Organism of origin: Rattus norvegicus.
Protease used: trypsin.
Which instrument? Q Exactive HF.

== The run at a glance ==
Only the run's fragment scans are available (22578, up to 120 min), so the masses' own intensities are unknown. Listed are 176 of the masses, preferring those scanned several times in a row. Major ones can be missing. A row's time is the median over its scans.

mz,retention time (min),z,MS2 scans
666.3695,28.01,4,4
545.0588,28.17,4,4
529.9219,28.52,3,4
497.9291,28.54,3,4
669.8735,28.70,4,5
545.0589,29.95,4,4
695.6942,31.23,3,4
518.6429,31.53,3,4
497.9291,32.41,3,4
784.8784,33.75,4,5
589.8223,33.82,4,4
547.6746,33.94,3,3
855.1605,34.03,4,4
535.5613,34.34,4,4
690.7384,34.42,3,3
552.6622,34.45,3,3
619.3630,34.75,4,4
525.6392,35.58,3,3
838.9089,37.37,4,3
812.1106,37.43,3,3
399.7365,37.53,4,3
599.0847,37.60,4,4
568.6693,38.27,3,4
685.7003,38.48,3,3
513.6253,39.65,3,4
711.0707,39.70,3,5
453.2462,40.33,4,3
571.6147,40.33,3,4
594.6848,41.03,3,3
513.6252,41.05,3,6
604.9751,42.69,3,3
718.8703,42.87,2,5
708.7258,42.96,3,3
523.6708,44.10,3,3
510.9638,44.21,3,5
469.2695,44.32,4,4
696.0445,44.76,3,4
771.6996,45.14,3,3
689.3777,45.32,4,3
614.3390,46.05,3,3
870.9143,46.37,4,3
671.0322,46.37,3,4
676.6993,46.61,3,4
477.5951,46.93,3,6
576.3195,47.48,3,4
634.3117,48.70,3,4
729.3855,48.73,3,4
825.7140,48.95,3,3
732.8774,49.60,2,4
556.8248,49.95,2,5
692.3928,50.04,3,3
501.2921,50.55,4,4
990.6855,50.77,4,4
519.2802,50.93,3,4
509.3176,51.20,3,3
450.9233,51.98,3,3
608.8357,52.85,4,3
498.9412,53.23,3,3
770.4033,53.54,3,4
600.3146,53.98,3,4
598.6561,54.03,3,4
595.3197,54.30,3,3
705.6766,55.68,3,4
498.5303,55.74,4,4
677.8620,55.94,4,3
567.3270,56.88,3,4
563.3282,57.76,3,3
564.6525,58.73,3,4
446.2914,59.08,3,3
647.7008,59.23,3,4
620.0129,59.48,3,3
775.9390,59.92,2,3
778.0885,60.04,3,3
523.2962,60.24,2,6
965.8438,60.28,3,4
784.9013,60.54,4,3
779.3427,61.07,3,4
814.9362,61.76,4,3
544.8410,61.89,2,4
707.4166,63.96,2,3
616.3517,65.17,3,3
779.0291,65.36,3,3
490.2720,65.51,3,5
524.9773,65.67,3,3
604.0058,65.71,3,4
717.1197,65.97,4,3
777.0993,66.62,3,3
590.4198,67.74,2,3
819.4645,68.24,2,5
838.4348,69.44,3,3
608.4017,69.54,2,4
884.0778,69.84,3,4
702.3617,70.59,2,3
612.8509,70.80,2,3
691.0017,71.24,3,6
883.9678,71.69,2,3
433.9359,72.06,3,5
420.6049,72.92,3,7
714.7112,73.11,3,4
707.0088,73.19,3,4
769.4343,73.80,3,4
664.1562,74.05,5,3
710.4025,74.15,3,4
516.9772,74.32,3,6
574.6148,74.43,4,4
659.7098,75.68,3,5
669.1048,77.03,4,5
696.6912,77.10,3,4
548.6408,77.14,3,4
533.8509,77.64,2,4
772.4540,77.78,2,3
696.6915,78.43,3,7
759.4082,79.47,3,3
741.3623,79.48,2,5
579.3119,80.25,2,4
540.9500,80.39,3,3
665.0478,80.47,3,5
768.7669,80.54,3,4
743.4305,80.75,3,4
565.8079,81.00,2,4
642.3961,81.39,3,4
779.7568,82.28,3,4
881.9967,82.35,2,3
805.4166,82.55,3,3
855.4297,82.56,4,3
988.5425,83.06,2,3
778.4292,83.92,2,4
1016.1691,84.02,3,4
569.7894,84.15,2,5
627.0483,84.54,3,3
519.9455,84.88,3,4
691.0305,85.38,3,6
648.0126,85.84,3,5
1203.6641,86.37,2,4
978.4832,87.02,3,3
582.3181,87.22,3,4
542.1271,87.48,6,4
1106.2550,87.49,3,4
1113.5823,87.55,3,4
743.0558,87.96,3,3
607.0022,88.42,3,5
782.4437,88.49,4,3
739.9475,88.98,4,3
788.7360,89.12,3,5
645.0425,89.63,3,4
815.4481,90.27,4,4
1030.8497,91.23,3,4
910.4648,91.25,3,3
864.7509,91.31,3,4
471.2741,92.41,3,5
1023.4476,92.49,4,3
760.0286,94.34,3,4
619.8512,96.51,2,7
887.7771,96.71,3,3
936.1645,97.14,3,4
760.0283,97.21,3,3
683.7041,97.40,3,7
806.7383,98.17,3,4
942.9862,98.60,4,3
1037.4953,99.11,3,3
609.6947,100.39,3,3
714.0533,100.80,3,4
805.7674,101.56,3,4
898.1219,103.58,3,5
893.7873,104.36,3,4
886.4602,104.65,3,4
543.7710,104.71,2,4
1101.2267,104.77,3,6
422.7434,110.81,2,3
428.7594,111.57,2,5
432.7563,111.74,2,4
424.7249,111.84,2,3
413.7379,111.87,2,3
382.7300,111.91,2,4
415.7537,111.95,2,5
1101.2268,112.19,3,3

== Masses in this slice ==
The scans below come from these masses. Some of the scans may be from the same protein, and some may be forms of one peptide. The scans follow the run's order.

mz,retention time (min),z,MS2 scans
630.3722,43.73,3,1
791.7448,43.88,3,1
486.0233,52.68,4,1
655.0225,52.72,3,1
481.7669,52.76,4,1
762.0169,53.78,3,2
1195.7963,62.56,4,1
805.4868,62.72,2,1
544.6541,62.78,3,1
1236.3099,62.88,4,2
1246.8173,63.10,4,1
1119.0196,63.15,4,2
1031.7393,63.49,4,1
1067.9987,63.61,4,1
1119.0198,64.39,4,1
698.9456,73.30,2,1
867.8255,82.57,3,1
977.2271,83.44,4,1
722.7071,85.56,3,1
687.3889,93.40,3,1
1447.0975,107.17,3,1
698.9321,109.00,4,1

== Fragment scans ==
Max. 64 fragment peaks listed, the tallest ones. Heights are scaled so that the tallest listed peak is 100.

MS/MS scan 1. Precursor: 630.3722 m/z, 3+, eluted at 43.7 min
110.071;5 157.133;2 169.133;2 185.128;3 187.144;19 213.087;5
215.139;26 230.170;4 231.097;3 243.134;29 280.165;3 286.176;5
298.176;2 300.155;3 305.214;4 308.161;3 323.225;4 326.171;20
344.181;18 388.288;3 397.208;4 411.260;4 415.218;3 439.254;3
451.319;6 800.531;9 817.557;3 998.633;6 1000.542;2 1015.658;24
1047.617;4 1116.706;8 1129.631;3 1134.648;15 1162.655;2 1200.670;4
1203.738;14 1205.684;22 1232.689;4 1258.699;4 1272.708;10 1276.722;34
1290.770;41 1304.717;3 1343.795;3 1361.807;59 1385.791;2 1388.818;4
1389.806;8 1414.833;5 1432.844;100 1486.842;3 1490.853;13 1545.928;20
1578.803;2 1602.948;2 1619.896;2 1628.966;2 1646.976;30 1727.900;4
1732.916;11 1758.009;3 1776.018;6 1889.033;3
Potential peptides:
#1 IETIAASSTPTPIRK[TMTpro], near certain
Peak annotations:
mz,ion
451.319,y1+ +K[TMTpro]
817.557,y4+ +PIR
1015.658,y6+ +PT
1116.706,y7+ +T
1203.738,y8+ +S
1290.770,y9+ +S
1361.807,y10+ +A
1432.844,y11+ +A
1545.928,y12+ +I
1646.976,y13+ +T
1776.018,y14+ +E
243.134,b2+ +IE
344.181,b3+ +T
800.531,y4-NH3+
998.633,y6-NH3+
1343.795,y10-H2O+
1414.833,y11-H2O+
1628.966,y13-H2O+
1758.009,y14-H2O+
326.171,b3-H2O+
439.254,b4-H2O+
215.139,a2+
157.133,int(IA-CO)
185.128,int(IA)
213.087,int(ET-H2O)
231.097,int(ET)
286.176,int(TIA)
300.155,int(TPT)
397.208,int(TPTP)
415.218,int(ETIA)
305.214,whole tag

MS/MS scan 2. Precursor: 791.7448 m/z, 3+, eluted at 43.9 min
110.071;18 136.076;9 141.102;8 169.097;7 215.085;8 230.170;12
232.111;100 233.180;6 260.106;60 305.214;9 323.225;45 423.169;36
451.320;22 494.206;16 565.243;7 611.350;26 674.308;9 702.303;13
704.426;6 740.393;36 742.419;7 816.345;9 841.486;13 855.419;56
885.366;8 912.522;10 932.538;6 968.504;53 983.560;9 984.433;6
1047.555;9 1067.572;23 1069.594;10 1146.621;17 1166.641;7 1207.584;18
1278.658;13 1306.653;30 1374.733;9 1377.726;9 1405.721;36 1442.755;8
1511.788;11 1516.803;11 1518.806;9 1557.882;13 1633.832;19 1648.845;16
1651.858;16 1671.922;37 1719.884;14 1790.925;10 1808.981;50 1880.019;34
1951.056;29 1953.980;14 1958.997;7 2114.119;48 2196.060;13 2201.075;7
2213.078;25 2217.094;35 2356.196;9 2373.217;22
Potential peptides:
#1 [TMTpro]-C[Carbamidomethyl]VYAAHNSVVIDEC[Carbamidomethyl]K[TMTpro], near certain
Peak annotations:
mz,ion
451.320,y1+ +K[TMTpro]
611.350,y2+ +C[Carbamidomethyl]
740.393,y3+ +E
855.419,y4+ +D
968.504,y5+ +I
1067.572,y6+ +V
1166.641,y7+ +V
1207.584,b8+
1306.653,b9+ +V
1405.721,b10+ +V
1518.806,b11+ +I
1633.832,b12+ +D
1278.658,a9+
1377.726,a10+
2373.217,prec+
110.071,imm(H)
136.076,imm(Y)
305.214,whole tag

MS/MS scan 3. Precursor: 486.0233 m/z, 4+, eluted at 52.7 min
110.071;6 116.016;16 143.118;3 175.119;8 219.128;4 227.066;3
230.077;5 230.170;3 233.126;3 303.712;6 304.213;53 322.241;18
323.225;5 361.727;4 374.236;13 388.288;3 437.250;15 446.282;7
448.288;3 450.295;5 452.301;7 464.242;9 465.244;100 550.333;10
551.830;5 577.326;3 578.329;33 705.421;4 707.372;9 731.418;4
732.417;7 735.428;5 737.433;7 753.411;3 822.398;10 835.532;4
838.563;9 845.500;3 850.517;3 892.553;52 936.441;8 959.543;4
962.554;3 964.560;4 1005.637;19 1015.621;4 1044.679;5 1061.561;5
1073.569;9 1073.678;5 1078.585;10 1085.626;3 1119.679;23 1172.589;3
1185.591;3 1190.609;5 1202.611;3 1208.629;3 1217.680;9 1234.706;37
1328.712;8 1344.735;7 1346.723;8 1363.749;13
Potential peptides:
#1 [TMTpro]-C[Carbamidomethyl]LEDNLGIDK[TMTpro]R, near certain
Peak annotations:
mz,ion
175.119,y1+ +R
304.213,y2++ +K[TMTpro]
361.727,y3++ +D
835.532,y4+ +I
892.553,y5+ +G
1005.637,y6+ +L
1119.679,y7+ +N
1234.706,y8+ +D
1363.749,y9+ +E
465.244,b1+ +[TMTpro]-C[Carbamidomethyl]
578.329,b2+ +L
707.372,b3+ +E
822.398,b4+ +D
936.441,b5+ +N
705.421,y3-NH3+
551.830,y7-NH3++
1217.680,y8-NH3+
1346.723,y9-NH3+
1202.611,b8-NH3+
437.250,a1+
550.333,a2+
230.077,int(DN)

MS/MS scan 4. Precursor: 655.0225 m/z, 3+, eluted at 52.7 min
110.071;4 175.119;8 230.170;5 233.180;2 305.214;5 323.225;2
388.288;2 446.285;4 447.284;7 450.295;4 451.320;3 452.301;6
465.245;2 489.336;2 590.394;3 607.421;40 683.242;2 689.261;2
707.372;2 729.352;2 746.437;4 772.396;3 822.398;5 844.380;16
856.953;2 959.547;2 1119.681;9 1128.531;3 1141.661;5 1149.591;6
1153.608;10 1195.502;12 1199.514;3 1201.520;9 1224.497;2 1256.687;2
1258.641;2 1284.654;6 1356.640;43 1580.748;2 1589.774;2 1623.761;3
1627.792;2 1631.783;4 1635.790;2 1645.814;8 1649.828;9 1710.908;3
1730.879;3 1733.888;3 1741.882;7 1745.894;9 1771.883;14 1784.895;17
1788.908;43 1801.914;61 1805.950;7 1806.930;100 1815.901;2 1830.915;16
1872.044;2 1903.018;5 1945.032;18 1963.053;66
Against scan 3, this peptide measures about 21.98 Da heavier. The peaks in common include that scan's b1+, b3+, y1+ and y7+. Shifted by that mass: that scan's b4+ to 844.380, y8+ to 1256.687.
Potential peptides:
#1 [TMTpro]-C[Carbamidomethyl]LEDNLGIDK[TMTpro]R and a sodium ion in place of a proton (+21.982 Da), position not fixed by the fragments, very likely
Peak annotations:
mz,ion
175.119,y1+ +R
607.421,y2+ +K[TMTpro]
1119.681,y7+
1256.687,y8+ +D[Cation:Na]
465.245,b1+ +[TMTpro]-C[Carbamidomethyl]
707.372,b3+ +LE
844.380,b4+ +D[Cation:Na]
1128.531,b7+ +NLG
1356.640,b9+ +ID
590.394,y2-NH3+
1963.053,prec+
305.214,whole tag

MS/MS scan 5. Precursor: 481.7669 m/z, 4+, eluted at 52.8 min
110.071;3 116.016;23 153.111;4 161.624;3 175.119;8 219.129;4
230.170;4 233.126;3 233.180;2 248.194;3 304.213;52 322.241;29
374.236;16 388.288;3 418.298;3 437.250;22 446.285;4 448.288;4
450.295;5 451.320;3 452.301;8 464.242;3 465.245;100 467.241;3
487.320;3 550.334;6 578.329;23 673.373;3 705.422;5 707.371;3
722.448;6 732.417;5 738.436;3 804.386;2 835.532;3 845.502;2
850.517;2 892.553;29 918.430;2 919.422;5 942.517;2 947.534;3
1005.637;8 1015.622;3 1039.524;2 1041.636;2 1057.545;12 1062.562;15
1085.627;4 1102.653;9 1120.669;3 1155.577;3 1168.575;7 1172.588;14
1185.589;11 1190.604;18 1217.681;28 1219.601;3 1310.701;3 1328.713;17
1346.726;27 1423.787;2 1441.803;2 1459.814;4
Relative to scan 3, the neutral mass is about 17.03 Da lighter. Recurring here: that scan's b1+, b2+, b3+, y1+, y2++, y4+, y5+ and y6+. Shifted by that mass: scan 3's b5+ to 919.422, y7+ to 1102.653, y8+ to 1217.681, y9+ to 1346.726.
Potential peptides:
#1 [TMTpro]-C[Carbamidomethyl]LEDN[Ammonia-loss]LGIDK[TMTpro]R, likely
Peak annotations:
mz,ion
175.119,y1+ +R
304.213,y2++ +K[TMTpro]
722.448,y3+ +D
835.532,y4+ +I
892.553,y5+ +G
1005.637,y6+ +L
1102.653,y7+ +N[Ammonia-loss]
1217.681,y8+ +D
1346.726,y9+ +E
1459.814,y10+ +L
465.245,b1+ +[TMTpro]-C[Carbamidomethyl]
578.329,b2+ +L
707.371,b3+ +E
919.422,b5+ +DN[Ammonia-loss]
705.422,y3-NH3+
1085.627,y7-NH3+
1328.713,y9-H2O+
1441.803,y10-H2O+
804.386,b4-H2O+
1185.589,b8-NH3+
437.250,a1+
550.334,a2+

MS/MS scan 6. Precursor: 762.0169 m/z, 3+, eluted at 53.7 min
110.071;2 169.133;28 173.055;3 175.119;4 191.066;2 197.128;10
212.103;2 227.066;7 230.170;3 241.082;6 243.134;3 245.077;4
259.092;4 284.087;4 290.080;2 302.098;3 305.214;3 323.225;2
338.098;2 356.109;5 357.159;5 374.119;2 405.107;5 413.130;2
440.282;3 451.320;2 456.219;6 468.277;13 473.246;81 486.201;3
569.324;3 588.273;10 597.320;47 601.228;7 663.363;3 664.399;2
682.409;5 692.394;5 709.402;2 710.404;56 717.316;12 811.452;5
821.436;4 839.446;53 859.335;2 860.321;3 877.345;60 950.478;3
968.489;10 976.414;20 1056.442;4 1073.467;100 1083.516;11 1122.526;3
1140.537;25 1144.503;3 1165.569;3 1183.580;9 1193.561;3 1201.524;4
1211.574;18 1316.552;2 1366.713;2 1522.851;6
Potential peptides:
#1 [TMTpro]-YELEEDGAPVC[Carbamidomethyl]EDPNSR, near certain
Peak annotations:
mz,ion
175.119,y1+ +R
473.246,y4+ +PNS
588.273,y5+ +D
717.316,y6+ +E
877.345,y7+ +C[Carbamidomethyl]
976.414,y8+ +V
1073.467,y9+ +P
1144.503,y10+ +A
1201.524,y11+ +G
1316.552,y12+ +D
468.277,b1+ +[TMTpro]-Y
597.320,b2+ +E
710.404,b3+ +L
839.446,b4+ +E
968.489,b5+ +E
1083.516,b6+ +D
1140.537,b7+ +G
1211.574,b8+ +A
456.219,y4-NH3+
859.335,y7-H2O+
860.321,y7-NH3+
1056.442,y9-NH3+
692.394,b3-H2O+
821.436,b4-H2O+
950.478,b5-H2O+
1122.526,b7-H2O+
1193.561,b8-H2O+
440.282,a1+
569.324,a2+
682.409,a3+
811.452,a4+
1183.580,a8+
169.133,int(PV-CO)
173.055,int(DG)
197.128,int(PV)
212.103,int(PN)
227.066,int(ED-H2O)
241.082,int(EE-H2O)
243.134,int(EL)
245.077,int(ED)
259.092,int(EE)
284.087,int(EDG-H2O)
290.080,int(C[Carbamidomethyl]E)
302.098,int(EDG)
356.109,int(EED-H2O)
357.159,int(PVC[Carbamidomethyl])
374.119,int(EED)
405.107,int(C[Carbamidomethyl]ED)
486.201,int(PVC[Carbamidomethyl]E)
601.228,int(PVC[Carbamidomethyl]ED)
305.214,whole tag

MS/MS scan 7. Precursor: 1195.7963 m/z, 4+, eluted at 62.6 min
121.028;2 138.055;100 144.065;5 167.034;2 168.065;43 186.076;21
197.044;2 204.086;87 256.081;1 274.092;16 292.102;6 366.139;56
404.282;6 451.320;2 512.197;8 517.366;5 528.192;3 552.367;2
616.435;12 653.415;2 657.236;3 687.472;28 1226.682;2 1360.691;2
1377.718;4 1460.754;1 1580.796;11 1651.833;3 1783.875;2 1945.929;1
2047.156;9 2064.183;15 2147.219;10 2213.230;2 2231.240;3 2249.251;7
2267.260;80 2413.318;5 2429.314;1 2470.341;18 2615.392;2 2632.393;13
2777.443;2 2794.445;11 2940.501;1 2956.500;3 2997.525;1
Potential peptides:
#1 [TMTpro]-VLVAPPSEEAN[Glycan:HexNAc5Hex6Fuc1NeuAc2]TTK[TMTpro], very likely
Peak annotations:
mz,ion
451.320,y1+ +K[TMTpro]
552.367,y2+ +T
653.415,y3+ +T
1377.718,y10+
404.282,b1+ +[TMTpro]-V
517.366,b2+ +L
616.435,b3+ +V
687.472,b4+ +A
1360.691,y10-NH3+
138.055,HexNAc fragment oxonium
144.065,HexNAc fragment oxonium
168.065,HexNAc-2H2O oxonium
186.076,HexNAc-H2O oxonium
204.086,HexNAc oxonium
274.092,NeuAc-H2O oxonium
292.102,NeuAc oxonium
366.139,HexHexNAc oxonium
512.197,HexHexNAcFuc oxonium
528.192,Hex2HexNAc oxonium
657.236,HexHexNAcNeuAc oxonium
2064.183,Y0+
2267.260,Y1+
2413.318,Y1+Fuc+
2470.341,Y2+
2632.393,Y3+
2794.445,Y4+
2956.500,Y5+

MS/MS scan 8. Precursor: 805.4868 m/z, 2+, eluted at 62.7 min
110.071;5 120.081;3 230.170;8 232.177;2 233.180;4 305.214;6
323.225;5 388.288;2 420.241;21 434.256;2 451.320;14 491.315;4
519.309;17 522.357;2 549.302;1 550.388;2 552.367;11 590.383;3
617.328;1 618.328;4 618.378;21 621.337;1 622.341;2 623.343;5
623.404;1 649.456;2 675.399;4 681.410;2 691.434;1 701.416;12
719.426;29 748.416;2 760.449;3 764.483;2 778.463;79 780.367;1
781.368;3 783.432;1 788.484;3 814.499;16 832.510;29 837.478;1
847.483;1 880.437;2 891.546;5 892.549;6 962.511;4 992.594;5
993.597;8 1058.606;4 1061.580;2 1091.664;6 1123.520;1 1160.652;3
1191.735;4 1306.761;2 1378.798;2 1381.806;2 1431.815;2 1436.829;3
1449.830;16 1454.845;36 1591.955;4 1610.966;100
Potential peptides:
#1 [TMTpro]-DVVTLPETK[TMTpro], near certain
Peak annotations:
mz,ion
451.320,y1+ +K[TMTpro]
552.367,y2+ +T
681.410,y3+ +E
778.463,y4+ +P
891.546,y5+ +L
992.594,y6+ +T
1091.664,y7+ +V
420.241,b1+ +[TMTpro]-D
519.309,b2+ +V
618.378,b3+ +V
719.426,b4+ +T
832.510,b5+ +L
1058.606,b7+ +PE
760.449,y4-H2O+
701.416,b4-H2O+
814.499,b5-H2O+
491.315,a2+
590.383,a3+
691.434,a4+
305.214,whole tag

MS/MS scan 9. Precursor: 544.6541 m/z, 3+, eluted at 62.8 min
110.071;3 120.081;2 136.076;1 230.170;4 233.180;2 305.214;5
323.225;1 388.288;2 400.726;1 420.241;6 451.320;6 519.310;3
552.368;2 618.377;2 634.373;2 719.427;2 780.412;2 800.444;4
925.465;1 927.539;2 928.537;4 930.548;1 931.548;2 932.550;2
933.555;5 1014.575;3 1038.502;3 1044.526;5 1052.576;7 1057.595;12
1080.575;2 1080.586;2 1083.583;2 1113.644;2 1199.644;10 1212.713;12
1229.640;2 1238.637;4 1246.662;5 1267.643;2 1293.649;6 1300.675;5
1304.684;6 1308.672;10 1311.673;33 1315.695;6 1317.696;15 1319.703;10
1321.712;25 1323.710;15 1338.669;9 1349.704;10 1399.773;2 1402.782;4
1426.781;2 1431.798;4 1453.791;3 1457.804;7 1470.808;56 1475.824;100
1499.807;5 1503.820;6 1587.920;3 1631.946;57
Potential peptides:
#1 [TMTpro]-DVVTLPETK[TMTpro], carrying a sodium ion in place of a proton (+21.982 Da) at an undetermined site, toss-up
Peak annotations:
mz,ion
451.320,y1+ +K[TMTpro]
552.368,y2+ +T
800.444,y4+ +PE[Cation:Na]
400.726,y4++
1014.575,y6+ +TL
1113.644,y7+ +V
1212.713,y8+ +V
420.241,b1+ +[TMTpro]-D
519.310,b2+ +V
618.377,b3+ +V
719.427,b4+ +T
1080.586,b7+ +LPE[Cation:Na]
1631.946,prec+
305.214,whole tag

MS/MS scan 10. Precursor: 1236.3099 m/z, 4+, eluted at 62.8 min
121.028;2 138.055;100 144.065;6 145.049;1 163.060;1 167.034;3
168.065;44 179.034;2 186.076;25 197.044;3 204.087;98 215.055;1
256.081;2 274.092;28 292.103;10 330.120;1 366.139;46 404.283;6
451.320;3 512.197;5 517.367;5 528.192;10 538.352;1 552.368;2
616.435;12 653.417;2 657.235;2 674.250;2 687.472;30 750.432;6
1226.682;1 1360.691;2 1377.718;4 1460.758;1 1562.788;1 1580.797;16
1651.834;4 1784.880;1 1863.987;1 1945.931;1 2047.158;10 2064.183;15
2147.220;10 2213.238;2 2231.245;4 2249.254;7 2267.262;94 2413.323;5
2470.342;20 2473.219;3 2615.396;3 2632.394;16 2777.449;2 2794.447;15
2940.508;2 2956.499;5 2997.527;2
Potential peptides:
#1 [TMTpro]-VLVAPPSEEAN[Glycan:HexNAc5Hex7Fuc1NeuAc2]TTK[TMTpro], very likely
Peak annotations:
mz,ion
451.320,y1+ +K[TMTpro]
552.368,y2+ +T
653.417,y3+ +T
1377.718,y10+
404.283,b1+ +[TMTpro]-V
517.367,b2+ +L
616.435,b3+ +V
687.472,b4+ +A
750.432,y4-NH3+
1360.691,y10-NH3+
138.055,HexNAc fragment oxonium
144.065,HexNAc fragment oxonium
168.065,HexNAc-2H2O oxonium
186.076,HexNAc-H2O oxonium
204.087,HexNAc oxonium
274.092,NeuAc-H2O oxonium
292.103,NeuAc oxonium
366.139,HexHexNAc oxonium
512.197,HexHexNAcFuc oxonium
528.192,Hex2HexNAc oxonium
657.235,HexHexNAcNeuAc oxonium
2064.183,Y0+
2267.262,Y1+
2413.323,Y1+Fuc+
2470.342,Y2+
2632.394,Y3+
2794.447,Y4+
2956.499,Y5+

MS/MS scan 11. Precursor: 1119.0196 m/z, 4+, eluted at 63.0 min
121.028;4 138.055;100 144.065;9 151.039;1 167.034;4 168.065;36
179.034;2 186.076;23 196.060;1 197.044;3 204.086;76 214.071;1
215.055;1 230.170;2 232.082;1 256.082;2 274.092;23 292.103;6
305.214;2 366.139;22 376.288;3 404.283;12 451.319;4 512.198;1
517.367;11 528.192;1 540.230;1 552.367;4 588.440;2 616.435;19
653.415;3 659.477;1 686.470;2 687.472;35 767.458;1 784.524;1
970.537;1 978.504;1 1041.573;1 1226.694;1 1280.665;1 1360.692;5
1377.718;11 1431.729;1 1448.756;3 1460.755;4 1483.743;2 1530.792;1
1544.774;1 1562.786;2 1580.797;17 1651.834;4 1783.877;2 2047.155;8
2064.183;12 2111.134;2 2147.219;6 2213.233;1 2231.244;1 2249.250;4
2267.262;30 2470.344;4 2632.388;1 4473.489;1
Potential peptides:
#1 [TMTpro]-VLVAPPSEEANTTK[TMTpro] plus an N-glycan near 2409 Da; its composition is open, very likely
Peak annotations:
mz,ion
451.319,y1+ +K[TMTpro]
552.367,y2+ +T
653.415,y3+ +T
767.458,y4+ +N
1280.665,y9+
1377.718,y10+ +P
1448.756,y11+ +A
404.283,b1+ +[TMTpro]-V
517.367,b2+ +L
616.435,b3+ +V
687.472,b4+ +A
784.524,b5+ +P
1226.694,b9+
1360.692,y10-NH3+
1431.729,y11-NH3+
1530.792,y12-NH3+
376.288,a1+
588.440,a3+
659.477,a4+
138.055,HexNAc fragment oxonium
144.065,HexNAc fragment oxonium
168.065,HexNAc-2H2O oxonium
186.076,HexNAc-H2O oxonium
204.086,HexNAc oxonium
274.092,NeuAc-H2O oxonium
292.103,NeuAc oxonium
366.139,HexHexNAc oxonium
512.198,HexHexNAcFuc oxonium
528.192,Hex2HexNAc oxonium
2064.183,Y0+
2267.262,Y1+
2470.344,Y2+
2632.388,Y3+
540.230,int(PPSEE)
305.214,whole tag

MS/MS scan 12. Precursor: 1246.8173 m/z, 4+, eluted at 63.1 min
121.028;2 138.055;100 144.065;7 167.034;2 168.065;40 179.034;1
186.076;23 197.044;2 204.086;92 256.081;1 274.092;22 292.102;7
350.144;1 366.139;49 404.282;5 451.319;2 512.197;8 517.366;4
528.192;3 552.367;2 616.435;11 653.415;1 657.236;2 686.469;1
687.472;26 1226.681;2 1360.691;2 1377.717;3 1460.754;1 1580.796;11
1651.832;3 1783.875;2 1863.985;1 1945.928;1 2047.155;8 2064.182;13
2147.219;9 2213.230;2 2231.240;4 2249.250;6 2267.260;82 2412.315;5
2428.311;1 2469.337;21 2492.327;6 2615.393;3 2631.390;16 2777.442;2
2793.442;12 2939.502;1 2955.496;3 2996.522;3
Potential peptides:
#1 [TMTpro]-VLVAPPSEEAN[Glycan:HexNAc6Hex6Fuc1NeuAc2]TTK[TMTpro] isolated at M+1, very likely
Peak annotations:
mz,ion
451.319,y1+ +K[TMTpro]
552.367,y2+ +T
653.415,y3+ +T
1377.717,y10+
404.282,b1+ +[TMTpro]-V
517.366,b2+ +L
616.435,b3+ +V
687.472,b4+ +A
1360.691,y10-NH3+
138.055,HexNAc fragment oxonium
144.065,HexNAc fragment oxonium
168.065,HexNAc-2H2O oxonium
186.076,HexNAc-H2O oxonium
204.086,HexNAc oxonium
274.092,NeuAc-H2O oxonium
292.102,NeuAc oxonium
366.139,HexHexNAc oxonium
512.197,HexHexNAcFuc oxonium
528.192,Hex2HexNAc oxonium
657.236,HexHexNAcNeuAc oxonium
2064.182,Y0+
2267.260,Y1+

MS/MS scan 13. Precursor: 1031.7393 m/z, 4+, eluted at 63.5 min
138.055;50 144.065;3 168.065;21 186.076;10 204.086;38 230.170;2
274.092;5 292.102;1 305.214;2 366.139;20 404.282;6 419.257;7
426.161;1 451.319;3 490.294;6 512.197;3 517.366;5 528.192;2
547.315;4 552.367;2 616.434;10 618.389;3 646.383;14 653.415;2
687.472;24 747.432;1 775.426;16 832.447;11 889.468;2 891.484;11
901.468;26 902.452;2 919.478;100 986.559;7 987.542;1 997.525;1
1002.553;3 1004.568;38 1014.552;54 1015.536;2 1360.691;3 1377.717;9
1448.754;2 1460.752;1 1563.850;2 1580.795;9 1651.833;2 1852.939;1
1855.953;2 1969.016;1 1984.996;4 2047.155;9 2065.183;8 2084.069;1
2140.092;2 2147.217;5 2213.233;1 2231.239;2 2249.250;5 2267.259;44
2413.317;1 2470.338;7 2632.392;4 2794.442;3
Potential peptides:
#1 [TMTpro]-VLVAPPSEEAN[Glycan:HexNAc4Hex5Fuc1NeuAc1]TTK[TMTpro], very likely
Peak annotations:
mz,ion
451.319,y1+ +K[TMTpro]
552.367,y2+ +T
653.415,y3+ +T
1377.717,y10+
1448.754,y11+ +A
404.282,b1+ +[TMTpro]-V
517.366,b2+ +L
616.434,b3+ +V
687.472,b4+ +A
1360.691,y10-NH3+
138.055,HexNAc fragment oxonium
144.065,HexNAc fragment oxonium
168.065,HexNAc-2H2O oxonium
186.076,HexNAc-H2O oxonium
204.086,HexNAc oxonium
274.092,NeuAc-H2O oxonium
292.102,NeuAc oxonium
366.139,HexHexNAc oxonium
512.197,HexHexNAcFuc oxonium
528.192,Hex2HexNAc oxonium
2267.259,Y1+
2413.317,Y1+Fuc+
2470.338,Y2+
2632.392,Y3+
2794.442,Y4+
305.214,whole tag

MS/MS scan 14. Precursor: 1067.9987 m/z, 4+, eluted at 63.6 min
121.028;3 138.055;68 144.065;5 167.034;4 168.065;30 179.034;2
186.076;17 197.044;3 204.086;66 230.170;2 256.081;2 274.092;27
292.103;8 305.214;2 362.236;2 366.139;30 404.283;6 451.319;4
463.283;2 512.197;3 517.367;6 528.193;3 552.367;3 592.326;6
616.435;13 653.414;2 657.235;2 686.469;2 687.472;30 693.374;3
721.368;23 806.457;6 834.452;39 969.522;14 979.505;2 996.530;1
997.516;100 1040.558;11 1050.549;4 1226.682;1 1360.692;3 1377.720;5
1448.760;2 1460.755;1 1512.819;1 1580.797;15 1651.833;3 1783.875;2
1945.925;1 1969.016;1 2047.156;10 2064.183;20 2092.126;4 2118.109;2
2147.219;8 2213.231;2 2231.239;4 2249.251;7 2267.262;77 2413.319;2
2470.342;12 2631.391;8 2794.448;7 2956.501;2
Potential peptides:
#1 [TMTpro]-VLVAPPSEEANTTK[TMTpro] with an N-glycan of about 2205 Da, composition not settled, very likely
Peak annotations:
mz,ion
451.319,y1+ +K[TMTpro]
552.367,y2+ +T
653.414,y3+ +T
1377.720,y10+
1448.760,y11+ +A
404.283,b1+ +[TMTpro]-V
517.367,b2+ +L
616.435,b3+ +V
687.472,b4+ +A
1512.819,b12+
1360.692,y10-NH3+
138.055,HexNAc fragment oxonium
144.065,HexNAc fragment oxonium
168.065,HexNAc-2H2O oxonium
186.076,HexNAc-H2O oxonium
204.086,HexNAc oxonium
274.092,NeuAc-H2O oxonium
292.103,NeuAc oxonium
366.139,HexHexNAc oxonium
528.193,Hex2HexNAc oxonium
657.235,HexHexNAcNeuAc oxonium
2064.183,Y0+
2267.262,Y1+
2470.342,Y2+
2794.448,Y4+
2956.501,Y5+
305.214,whole tag

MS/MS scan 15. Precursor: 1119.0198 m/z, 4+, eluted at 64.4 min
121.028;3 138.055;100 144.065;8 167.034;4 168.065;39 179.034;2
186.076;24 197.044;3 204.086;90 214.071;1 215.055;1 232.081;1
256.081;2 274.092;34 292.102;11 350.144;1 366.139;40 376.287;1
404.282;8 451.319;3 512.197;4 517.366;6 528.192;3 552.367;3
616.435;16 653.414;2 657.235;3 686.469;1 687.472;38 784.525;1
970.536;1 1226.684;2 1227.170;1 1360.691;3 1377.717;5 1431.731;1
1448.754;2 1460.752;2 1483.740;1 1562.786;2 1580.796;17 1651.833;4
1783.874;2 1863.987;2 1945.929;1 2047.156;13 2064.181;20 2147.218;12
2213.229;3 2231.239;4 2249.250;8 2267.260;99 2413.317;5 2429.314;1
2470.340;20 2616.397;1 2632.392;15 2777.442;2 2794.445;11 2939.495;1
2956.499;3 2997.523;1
Potential peptides:
#1 [TMTpro]-VLVAPPSEEANTTK[TMTpro] plus an N-glycan near 2409 Da; its composition is open, very likely
Peak annotations:
mz,ion
451.319,y1+ +K[TMTpro]
552.367,y2+ +T
653.414,y3+ +T
1377.717,y10+
1448.754,y11+ +A
404.282,b1+ +[TMTpro]-V
517.366,b2+ +L
616.435,b3+ +V
687.472,b4+ +A
784.525,b5+ +P
1226.684,b9+
1360.691,y10-NH3+
1431.731,y11-NH3+
376.287,a1+
138.055,HexNAc fragment oxonium
144.065,HexNAc fragment oxonium
168.065,HexNAc-2H2O oxonium
186.076,HexNAc-H2O oxonium
204.086,HexNAc oxonium
274.092,NeuAc-H2O oxonium
292.102,NeuAc oxonium
366.139,HexHexNAc oxonium
512.197,HexHexNAcFuc oxonium
528.192,Hex2HexNAc oxonium
657.235,HexHexNAcNeuAc oxonium
2064.181,Y0+
2267.260,Y1+
2413.317,Y1+Fuc+
2470.340,Y2+
2616.397,Y2+Fuc+
2632.392,Y3+
2794.445,Y4+
2956.499,Y5+

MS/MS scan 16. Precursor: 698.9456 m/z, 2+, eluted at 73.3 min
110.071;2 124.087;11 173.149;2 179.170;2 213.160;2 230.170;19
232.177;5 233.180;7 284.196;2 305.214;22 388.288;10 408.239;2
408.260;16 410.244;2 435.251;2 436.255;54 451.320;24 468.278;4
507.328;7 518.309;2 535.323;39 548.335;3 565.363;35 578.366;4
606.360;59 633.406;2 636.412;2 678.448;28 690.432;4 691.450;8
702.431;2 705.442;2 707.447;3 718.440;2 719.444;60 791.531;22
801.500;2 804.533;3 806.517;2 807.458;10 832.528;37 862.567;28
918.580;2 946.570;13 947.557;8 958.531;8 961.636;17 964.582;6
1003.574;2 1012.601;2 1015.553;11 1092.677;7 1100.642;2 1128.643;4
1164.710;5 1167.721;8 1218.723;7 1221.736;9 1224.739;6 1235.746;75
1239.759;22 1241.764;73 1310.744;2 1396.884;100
Potential peptides:
#1 [TMTpro]-MVALLNK[TMTpro], near certain
Peak annotations:
mz,ion
451.320,y1+ +K[TMTpro]
565.363,y2+ +N
678.448,y3+ +L
791.531,y4+ +L
862.567,y5+ +A
961.636,y6+ +V
436.255,b1+ +[TMTpro]-M
535.323,b2+ +V
606.360,b3+ +A
719.444,b4+ +L
832.528,b5+ +L
946.570,b6+ +N
548.335,y2-NH3+
408.260,a1+
507.328,a2+
578.366,a3+
691.450,a4+
804.533,a5+
918.580,a6+
690.432,prec-NH3++
1396.884,prec+
284.196,int(VAL)
305.214,whole tag

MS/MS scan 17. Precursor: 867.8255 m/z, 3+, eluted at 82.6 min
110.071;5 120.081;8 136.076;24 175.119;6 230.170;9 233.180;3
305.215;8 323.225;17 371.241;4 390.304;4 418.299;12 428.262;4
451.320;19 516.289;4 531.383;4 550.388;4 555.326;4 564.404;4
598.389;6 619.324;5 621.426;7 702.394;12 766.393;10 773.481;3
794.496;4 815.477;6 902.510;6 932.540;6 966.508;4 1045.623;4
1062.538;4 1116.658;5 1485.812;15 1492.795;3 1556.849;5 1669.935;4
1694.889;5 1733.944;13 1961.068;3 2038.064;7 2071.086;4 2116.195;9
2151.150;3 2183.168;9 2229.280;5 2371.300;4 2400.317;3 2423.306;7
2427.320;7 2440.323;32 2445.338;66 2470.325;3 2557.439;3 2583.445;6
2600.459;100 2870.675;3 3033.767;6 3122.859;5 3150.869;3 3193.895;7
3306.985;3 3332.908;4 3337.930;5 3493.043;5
Potential peptides:
#1 [TMTpro]-IITNGELAPQETTITEIK[TMTpro] plus a sodium ion in place of a proton (+21.982 Da), site not determined, very likely
Peak annotations:
mz,ion
451.320,y1+ +K[TMTpro]
564.404,y2+ +I
794.496,y4+ +TE
1485.812,y10+
1556.849,y11+ +A
1669.935,y12+ +L
2071.086,y16+
418.299,b1+ +[TMTpro]-I
531.383,b2+ +I
932.540,b6+
1045.623,b7+ +L
1116.658,b8+ +A
1492.795,b11+ +PQE[Cation:Na]
1694.889,b13+ +TT
2038.064,b16+ +ITE
2151.150,b17+ +I
390.304,a1+
305.215,whole tag

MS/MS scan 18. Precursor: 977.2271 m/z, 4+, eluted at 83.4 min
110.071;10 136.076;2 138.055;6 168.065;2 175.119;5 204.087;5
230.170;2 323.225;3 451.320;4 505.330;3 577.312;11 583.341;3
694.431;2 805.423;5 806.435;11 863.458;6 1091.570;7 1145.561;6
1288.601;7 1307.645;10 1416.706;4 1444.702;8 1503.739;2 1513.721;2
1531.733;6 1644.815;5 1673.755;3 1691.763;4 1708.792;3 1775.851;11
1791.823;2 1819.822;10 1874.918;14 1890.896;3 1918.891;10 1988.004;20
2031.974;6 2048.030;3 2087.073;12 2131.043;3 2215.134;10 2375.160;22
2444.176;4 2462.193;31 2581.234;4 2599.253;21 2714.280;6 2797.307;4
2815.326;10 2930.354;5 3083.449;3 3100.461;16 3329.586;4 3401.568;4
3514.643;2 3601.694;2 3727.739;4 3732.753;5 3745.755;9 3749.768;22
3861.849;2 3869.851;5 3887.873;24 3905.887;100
Potential peptides:
#1 [TMTpro]-SLWDGLDTDHSC[Carbamidomethyl]QVIVMGATNRPQDLDSAIMR, near certain
Peak annotations:
mz,ion
175.119,y1+ +R
577.312,y5+
805.423,y7+ +LD
1145.561,y10+ +PQD
1644.815,y15+
1775.851,y16+ +M
1874.918,y17+ +V
1988.004,y18+ +I
2087.073,y19+ +V
2215.134,y20+ +Q
2375.160,y21+ +C[Carbamidomethyl]
2462.193,y22+ +S
2599.253,y23+ +H
2714.280,y24+ +D
2815.326,y25+ +T
2930.354,y26+ +D
3100.461,y28+ +GL
3401.568,y30+ +WD
3514.643,y31+ +L
505.330,b2+ +[TMTpro]-SL
806.435,b4+ +WD
863.458,b5+ +G
1091.570,b7+ +LD
1307.645,b9+ +TD
1444.702,b10+ +H
1531.733,b11+ +S
1691.763,b12+ +C[Carbamidomethyl]
1819.822,b13+ +Q
1918.891,b14+ +V
2031.974,b15+ +I
2131.043,b16+ +V
3329.586,b27+
2444.176,y22-H2O+
2581.234,y23-H2O+
2797.307,y25-H2O+
1513.721,b11-H2O+
1673.755,b12-H2O+
3083.449,b25-H2O+
1416.706,a10+
1503.739,a11+
1791.823,a13+
1890.896,a14+
3905.887,prec+
110.071,imm(H)

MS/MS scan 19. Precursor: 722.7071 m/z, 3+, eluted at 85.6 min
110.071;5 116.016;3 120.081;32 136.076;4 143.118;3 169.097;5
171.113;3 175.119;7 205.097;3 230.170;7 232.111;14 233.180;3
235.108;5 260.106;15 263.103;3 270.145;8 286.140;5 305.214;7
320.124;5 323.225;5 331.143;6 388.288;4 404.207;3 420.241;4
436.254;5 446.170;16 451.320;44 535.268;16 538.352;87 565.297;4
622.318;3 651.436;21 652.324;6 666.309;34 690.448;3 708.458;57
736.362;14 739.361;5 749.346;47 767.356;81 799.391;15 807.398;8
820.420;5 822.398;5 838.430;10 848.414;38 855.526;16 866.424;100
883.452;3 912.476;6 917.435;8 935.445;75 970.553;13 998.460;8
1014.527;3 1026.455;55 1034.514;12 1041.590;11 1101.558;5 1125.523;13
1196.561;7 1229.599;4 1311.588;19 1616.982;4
Potential peptides:
#1 [TMTpro]-DDMTVC[Carbamidomethyl]VADFGLSK[TMTpro], near certain
Peak annotations:
mz,ion
451.320,y1+ +K[TMTpro]
538.352,y2+ +S
651.436,y3+ +L
708.458,y4+ +G
855.526,y5+ +F
970.553,y6+ +D
1041.590,y7+ +A
420.241,b1+ +[TMTpro]-D
535.268,b2+ +D
666.309,b3+ +M
767.356,b4+ +T
866.424,b5+ +V
1026.455,b6+ +C[Carbamidomethyl]
1125.523,b7+ +V
1196.561,b8+ +A
1311.588,b9+ +D
690.448,y4-H2O+
749.346,b4-H2O+
848.414,b5-H2O+
739.361,a4+
838.430,a5+
998.460,a6+
143.118,int(VA-CO)
171.113,int(VA)
205.097,int(FG)
232.111,int(VC[Carbamidomethyl]-CO)
235.108,int(DF-CO)
260.106,int(VC[Carbamidomethyl])
263.103,int(DF)
286.140,int(VAD)
320.124,int(DFG)
331.143,int(C[Carbamidomethyl]VA)
446.170,int(C[Carbamidomethyl]VAD)
120.081,imm(F)
305.214,whole tag

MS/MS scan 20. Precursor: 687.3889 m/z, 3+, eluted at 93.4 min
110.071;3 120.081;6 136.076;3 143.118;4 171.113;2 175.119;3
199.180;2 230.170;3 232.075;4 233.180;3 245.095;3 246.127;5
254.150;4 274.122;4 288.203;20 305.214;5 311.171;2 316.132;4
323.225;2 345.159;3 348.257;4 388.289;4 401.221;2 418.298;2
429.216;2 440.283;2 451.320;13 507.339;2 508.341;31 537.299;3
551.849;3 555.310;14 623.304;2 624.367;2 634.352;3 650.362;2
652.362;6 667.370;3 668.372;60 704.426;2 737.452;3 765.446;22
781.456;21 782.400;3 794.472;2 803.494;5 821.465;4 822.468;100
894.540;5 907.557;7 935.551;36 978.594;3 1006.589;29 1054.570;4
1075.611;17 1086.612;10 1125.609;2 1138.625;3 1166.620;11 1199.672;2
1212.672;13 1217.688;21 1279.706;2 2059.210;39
Potential peptides:
#1 [TMTpro]-YSPLGIAC[Carbamidomethyl]LIC[Carbamidomethyl]GK[TMTpro], near certain
Peak annotations:
mz,ion
451.320,y1+ +K[TMTpro]
508.341,y2+ +G
668.372,y3+ +C[Carbamidomethyl]
781.456,y4+ +I
894.540,y5+ +L
1054.570,y6+ +C[Carbamidomethyl]
1125.609,y7+ +A
555.310,b2+ +[TMTpro]-YS
652.362,b3+ +P
765.446,b4+ +L
822.468,b5+ +G
935.551,b6+ +I
1006.589,b7+ +A
1166.620,b8+ +C[Carbamidomethyl]
1279.706,b9+ +L
650.362,y3-H2O+
537.299,b2-H2O+
634.352,b3-H2O+
440.283,a1+
624.367,a3+
737.452,a4+
794.472,a5+
907.557,a6+
978.594,a7+
1138.625,a8+
143.118,int(LG-CO)
171.113,int(LG)
232.075,int(AC[Carbamidomethyl])
246.127,int(C[Carbamidomethyl]L-CO)
274.122,int(C[Carbamidomethyl]L)
345.159,int(IAC[Carbamidomethyl])
136.076,imm(Y)
305.214,whole tag

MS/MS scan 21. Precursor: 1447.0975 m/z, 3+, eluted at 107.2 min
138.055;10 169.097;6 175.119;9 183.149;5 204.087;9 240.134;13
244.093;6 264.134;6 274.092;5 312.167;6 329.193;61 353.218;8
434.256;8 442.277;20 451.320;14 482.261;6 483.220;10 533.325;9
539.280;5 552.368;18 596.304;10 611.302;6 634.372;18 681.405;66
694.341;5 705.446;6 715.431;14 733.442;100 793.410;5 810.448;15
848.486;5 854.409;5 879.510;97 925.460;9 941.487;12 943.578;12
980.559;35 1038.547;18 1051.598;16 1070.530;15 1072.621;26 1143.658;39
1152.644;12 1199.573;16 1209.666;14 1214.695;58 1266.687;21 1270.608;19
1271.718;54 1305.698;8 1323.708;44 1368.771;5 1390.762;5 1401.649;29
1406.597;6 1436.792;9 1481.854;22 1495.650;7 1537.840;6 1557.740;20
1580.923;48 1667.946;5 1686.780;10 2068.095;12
Potential peptides:
#1 [TMTpro]-EVTVPLEAAGPLVSDMTAILETEMTLGGGTATPTETK[TMTpro], near certain
Peak annotations:
mz,ion
451.320,y1+ +K[TMTpro]
552.368,y2+ +T
681.405,y3+ +E
879.510,y5+ +PT
980.559,y6+ +T
1051.598,y7+ +A
1152.644,y8+ +T
1209.666,y9+ +G
1266.687,y10+ +G
1323.708,y11+ +G
1436.792,y12+ +L
1537.840,y13+ +T
434.256,b1+ +[TMTpro]-E
533.325,b2+ +V
634.372,b3+ +T
733.442,b4+ +V
943.578,b6+ +PL
1072.621,b7+ +E
1143.658,b8+ +A
1214.695,b9+ +A
1271.718,b10+ +G
1368.771,b11+ +P
1481.854,b12+ +L
1580.923,b13+ +V
1667.946,b14+ +S
1305.698,y11-H2O+
715.431,b4-H2O+
2068.095,b18-H2O+
705.446,a4+
482.261,int(PLEAA)
539.280,int(PLEAAG)

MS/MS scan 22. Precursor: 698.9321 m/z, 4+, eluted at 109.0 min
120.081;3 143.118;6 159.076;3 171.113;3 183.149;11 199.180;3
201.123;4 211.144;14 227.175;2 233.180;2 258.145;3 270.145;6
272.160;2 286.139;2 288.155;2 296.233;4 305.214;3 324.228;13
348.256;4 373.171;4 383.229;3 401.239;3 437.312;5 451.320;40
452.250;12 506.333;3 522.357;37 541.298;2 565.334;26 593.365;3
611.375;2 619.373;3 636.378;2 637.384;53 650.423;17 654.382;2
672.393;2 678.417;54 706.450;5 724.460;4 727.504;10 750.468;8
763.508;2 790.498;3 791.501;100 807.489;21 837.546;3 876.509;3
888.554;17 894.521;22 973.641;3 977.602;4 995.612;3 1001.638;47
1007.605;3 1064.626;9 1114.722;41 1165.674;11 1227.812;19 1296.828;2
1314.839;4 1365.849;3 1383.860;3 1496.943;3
Potential peptides:
#1 [TMTpro]-M[Oxidation]LILPLIISSLITGLSGLDAK[TMTpro], near certain
Peak annotations:
mz,ion
451.320,y1+ +K[TMTpro]
522.357,y2+ +A
637.384,y3+ +D
750.468,y4+ +L
807.489,y5+ +G
894.521,y6+ +S
1007.605,y7+ +L
1064.626,y8+ +G
1165.674,y9+ +T
452.250,b1+ +[TMTpro]-M[Oxidation]
565.334,b2+ +L
678.417,b3+ +I
791.501,b4+ +L
888.554,b5+ +P
1001.638,b6+ +L
1114.722,b7+ +I
1227.812,b8+ +I
1314.839,b9+ +S
619.373,y3-H2O+
876.509,y6-H2O+
727.504,b4-CH4SO+
1296.828,b9-H2O+
1383.860,b10-H2O+
1496.943,b11-H2O+
650.423,a3+
763.508,a4+
973.641,a6+
143.118,int(GL-CO)
159.076,int(TG)
171.113,int(GL)
183.149,int(LP-CO)
199.180,int(LI-CO)
201.123,int(IS)
211.144,int(LP)
227.175,int(LI)
258.145,int(GLS)
270.145,int(ISS-H2O)
272.160,int(ITG)
286.139,int(GLD)
288.155,int(ISS)
324.228,int(ILP)
373.171,int(SGLD)
401.239,int(IISS)
437.312,int(LILP)
611.375,int(PLIISS)
305.214,whole tag

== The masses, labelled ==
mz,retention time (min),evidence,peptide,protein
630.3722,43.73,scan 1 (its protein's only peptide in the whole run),IETIAASSTPTPIRK[TMTpro],Agap3 (rests on one peptide)
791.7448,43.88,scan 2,[TMTpro]-C[Carbamidomethyl]VYAAHNSVVIDEC[Carbamidomethyl]K[TMTpro],Slc1a2
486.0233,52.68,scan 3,[TMTpro]-C[Carbamidomethyl]LEDNLGIDK[TMTpro]R,Slc1a2
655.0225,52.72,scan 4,[TMTpro]-C[Carbamidomethyl]LEDNLGIDK[TMTpro]R with a sodium ion in place of a proton (+21.982 Da) (unlocalised),Slc1a2
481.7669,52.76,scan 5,[TMTpro]-C[Carbamidomethyl]LEDN[Ammonia-loss]LGIDK[TMTpro]R (uncertain),"Slc1a2, if the peptide is right"
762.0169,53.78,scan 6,[TMTpro]-YELEEDGAPVC[Carbamidomethyl]EDPNSR,Nrdc
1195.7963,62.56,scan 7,[TMTpro]-VLVAPPSEEAN[Glycan:HexNAc5Hex6Fuc1NeuAc2]TTK[TMTpro],Slc1a2
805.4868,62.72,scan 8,[TMTpro]-DVVTLPETK[TMTpro],Map4
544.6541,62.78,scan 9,"[TMTpro]-DVVTLPETK[TMTpro] and a sodium ion in place of a proton (+21.982 Da), position not fixed by the fragments (only a guess)","Map4, if the peptide is right"
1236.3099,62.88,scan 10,[TMTpro]-VLVAPPSEEAN[Glycan:HexNAc5Hex7Fuc1NeuAc2]TTK[TMTpro],Slc1a2
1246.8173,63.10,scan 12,[TMTpro]-VLVAPPSEEAN[Glycan:HexNAc6Hex6Fuc1NeuAc2]TTK[TMTpro] isolated at M+1,Slc1a2
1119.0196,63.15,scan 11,"[TMTpro]-VLVAPPSEEANTTK[TMTpro] with an N-glycan of about 2409 Da, composition not settled",Slc1a2
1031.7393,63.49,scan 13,[TMTpro]-VLVAPPSEEAN[Glycan:HexNAc4Hex5Fuc1NeuAc1]TTK[TMTpro],Slc1a2
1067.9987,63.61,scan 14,[TMTpro]-VLVAPPSEEANTTK[TMTpro] plus an N-glycan near 2205 Da; its composition is open,Slc1a2
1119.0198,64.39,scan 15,[TMTpro]-VLVAPPSEEANTTK[TMTpro] carrying about 2409 Da of N-glycan of unsettled composition,Slc1a2
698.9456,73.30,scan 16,[TMTpro]-MVALLNK[TMTpro],Ctnnb1
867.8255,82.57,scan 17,"[TMTpro]-IITNGELAPQETTITEIK[TMTpro] and a sodium ion in place of a proton (+21.982 Da), position not fixed by the fragments",Ak5
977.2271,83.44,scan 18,[TMTpro]-SLWDGLDTDHSC[Carbamidomethyl]QVIVMGATNRPQDLDSAIMR,Atad1
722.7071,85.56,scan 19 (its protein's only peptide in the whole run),[TMTpro]-DDMTVC[Carbamidomethyl]VADFGLSK[TMTpro],Mertk (rests on one peptide)
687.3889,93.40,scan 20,[TMTpro]-YSPLGIAC[Carbamidomethyl]LIC[Carbamidomethyl]GK[TMTpro],Slc1a2
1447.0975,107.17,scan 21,[TMTpro]-EVTVPLEAAGPLVSDMTAILETEMTLGGGTATPTETK[TMTpro],Map4
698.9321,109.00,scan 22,[TMTpro]-M[Oxidation]LILPLIISSLITGLSGLDAK[TMTpro],Slc1a2

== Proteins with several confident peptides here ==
- Scans 2, 3, 4, 7, 10, 11, 12, 13, 14, 15, 20 and 22: 5 peptides of Excitatory amino acid transporter 2 (Slc1a2, P31596). These scans cover residues 91-111, 195-208, 286-298, 373-383 and 536-550 of its 573 residues. Scan 5 may belong here too.
- Scans 8 and 21: 2 peptides of Microtubule-associated protein 4 (Map4, Q5M7W5). These scans cover residues 434-470 and 490-498 of its 1057 residues. Scan 9 may belong here too.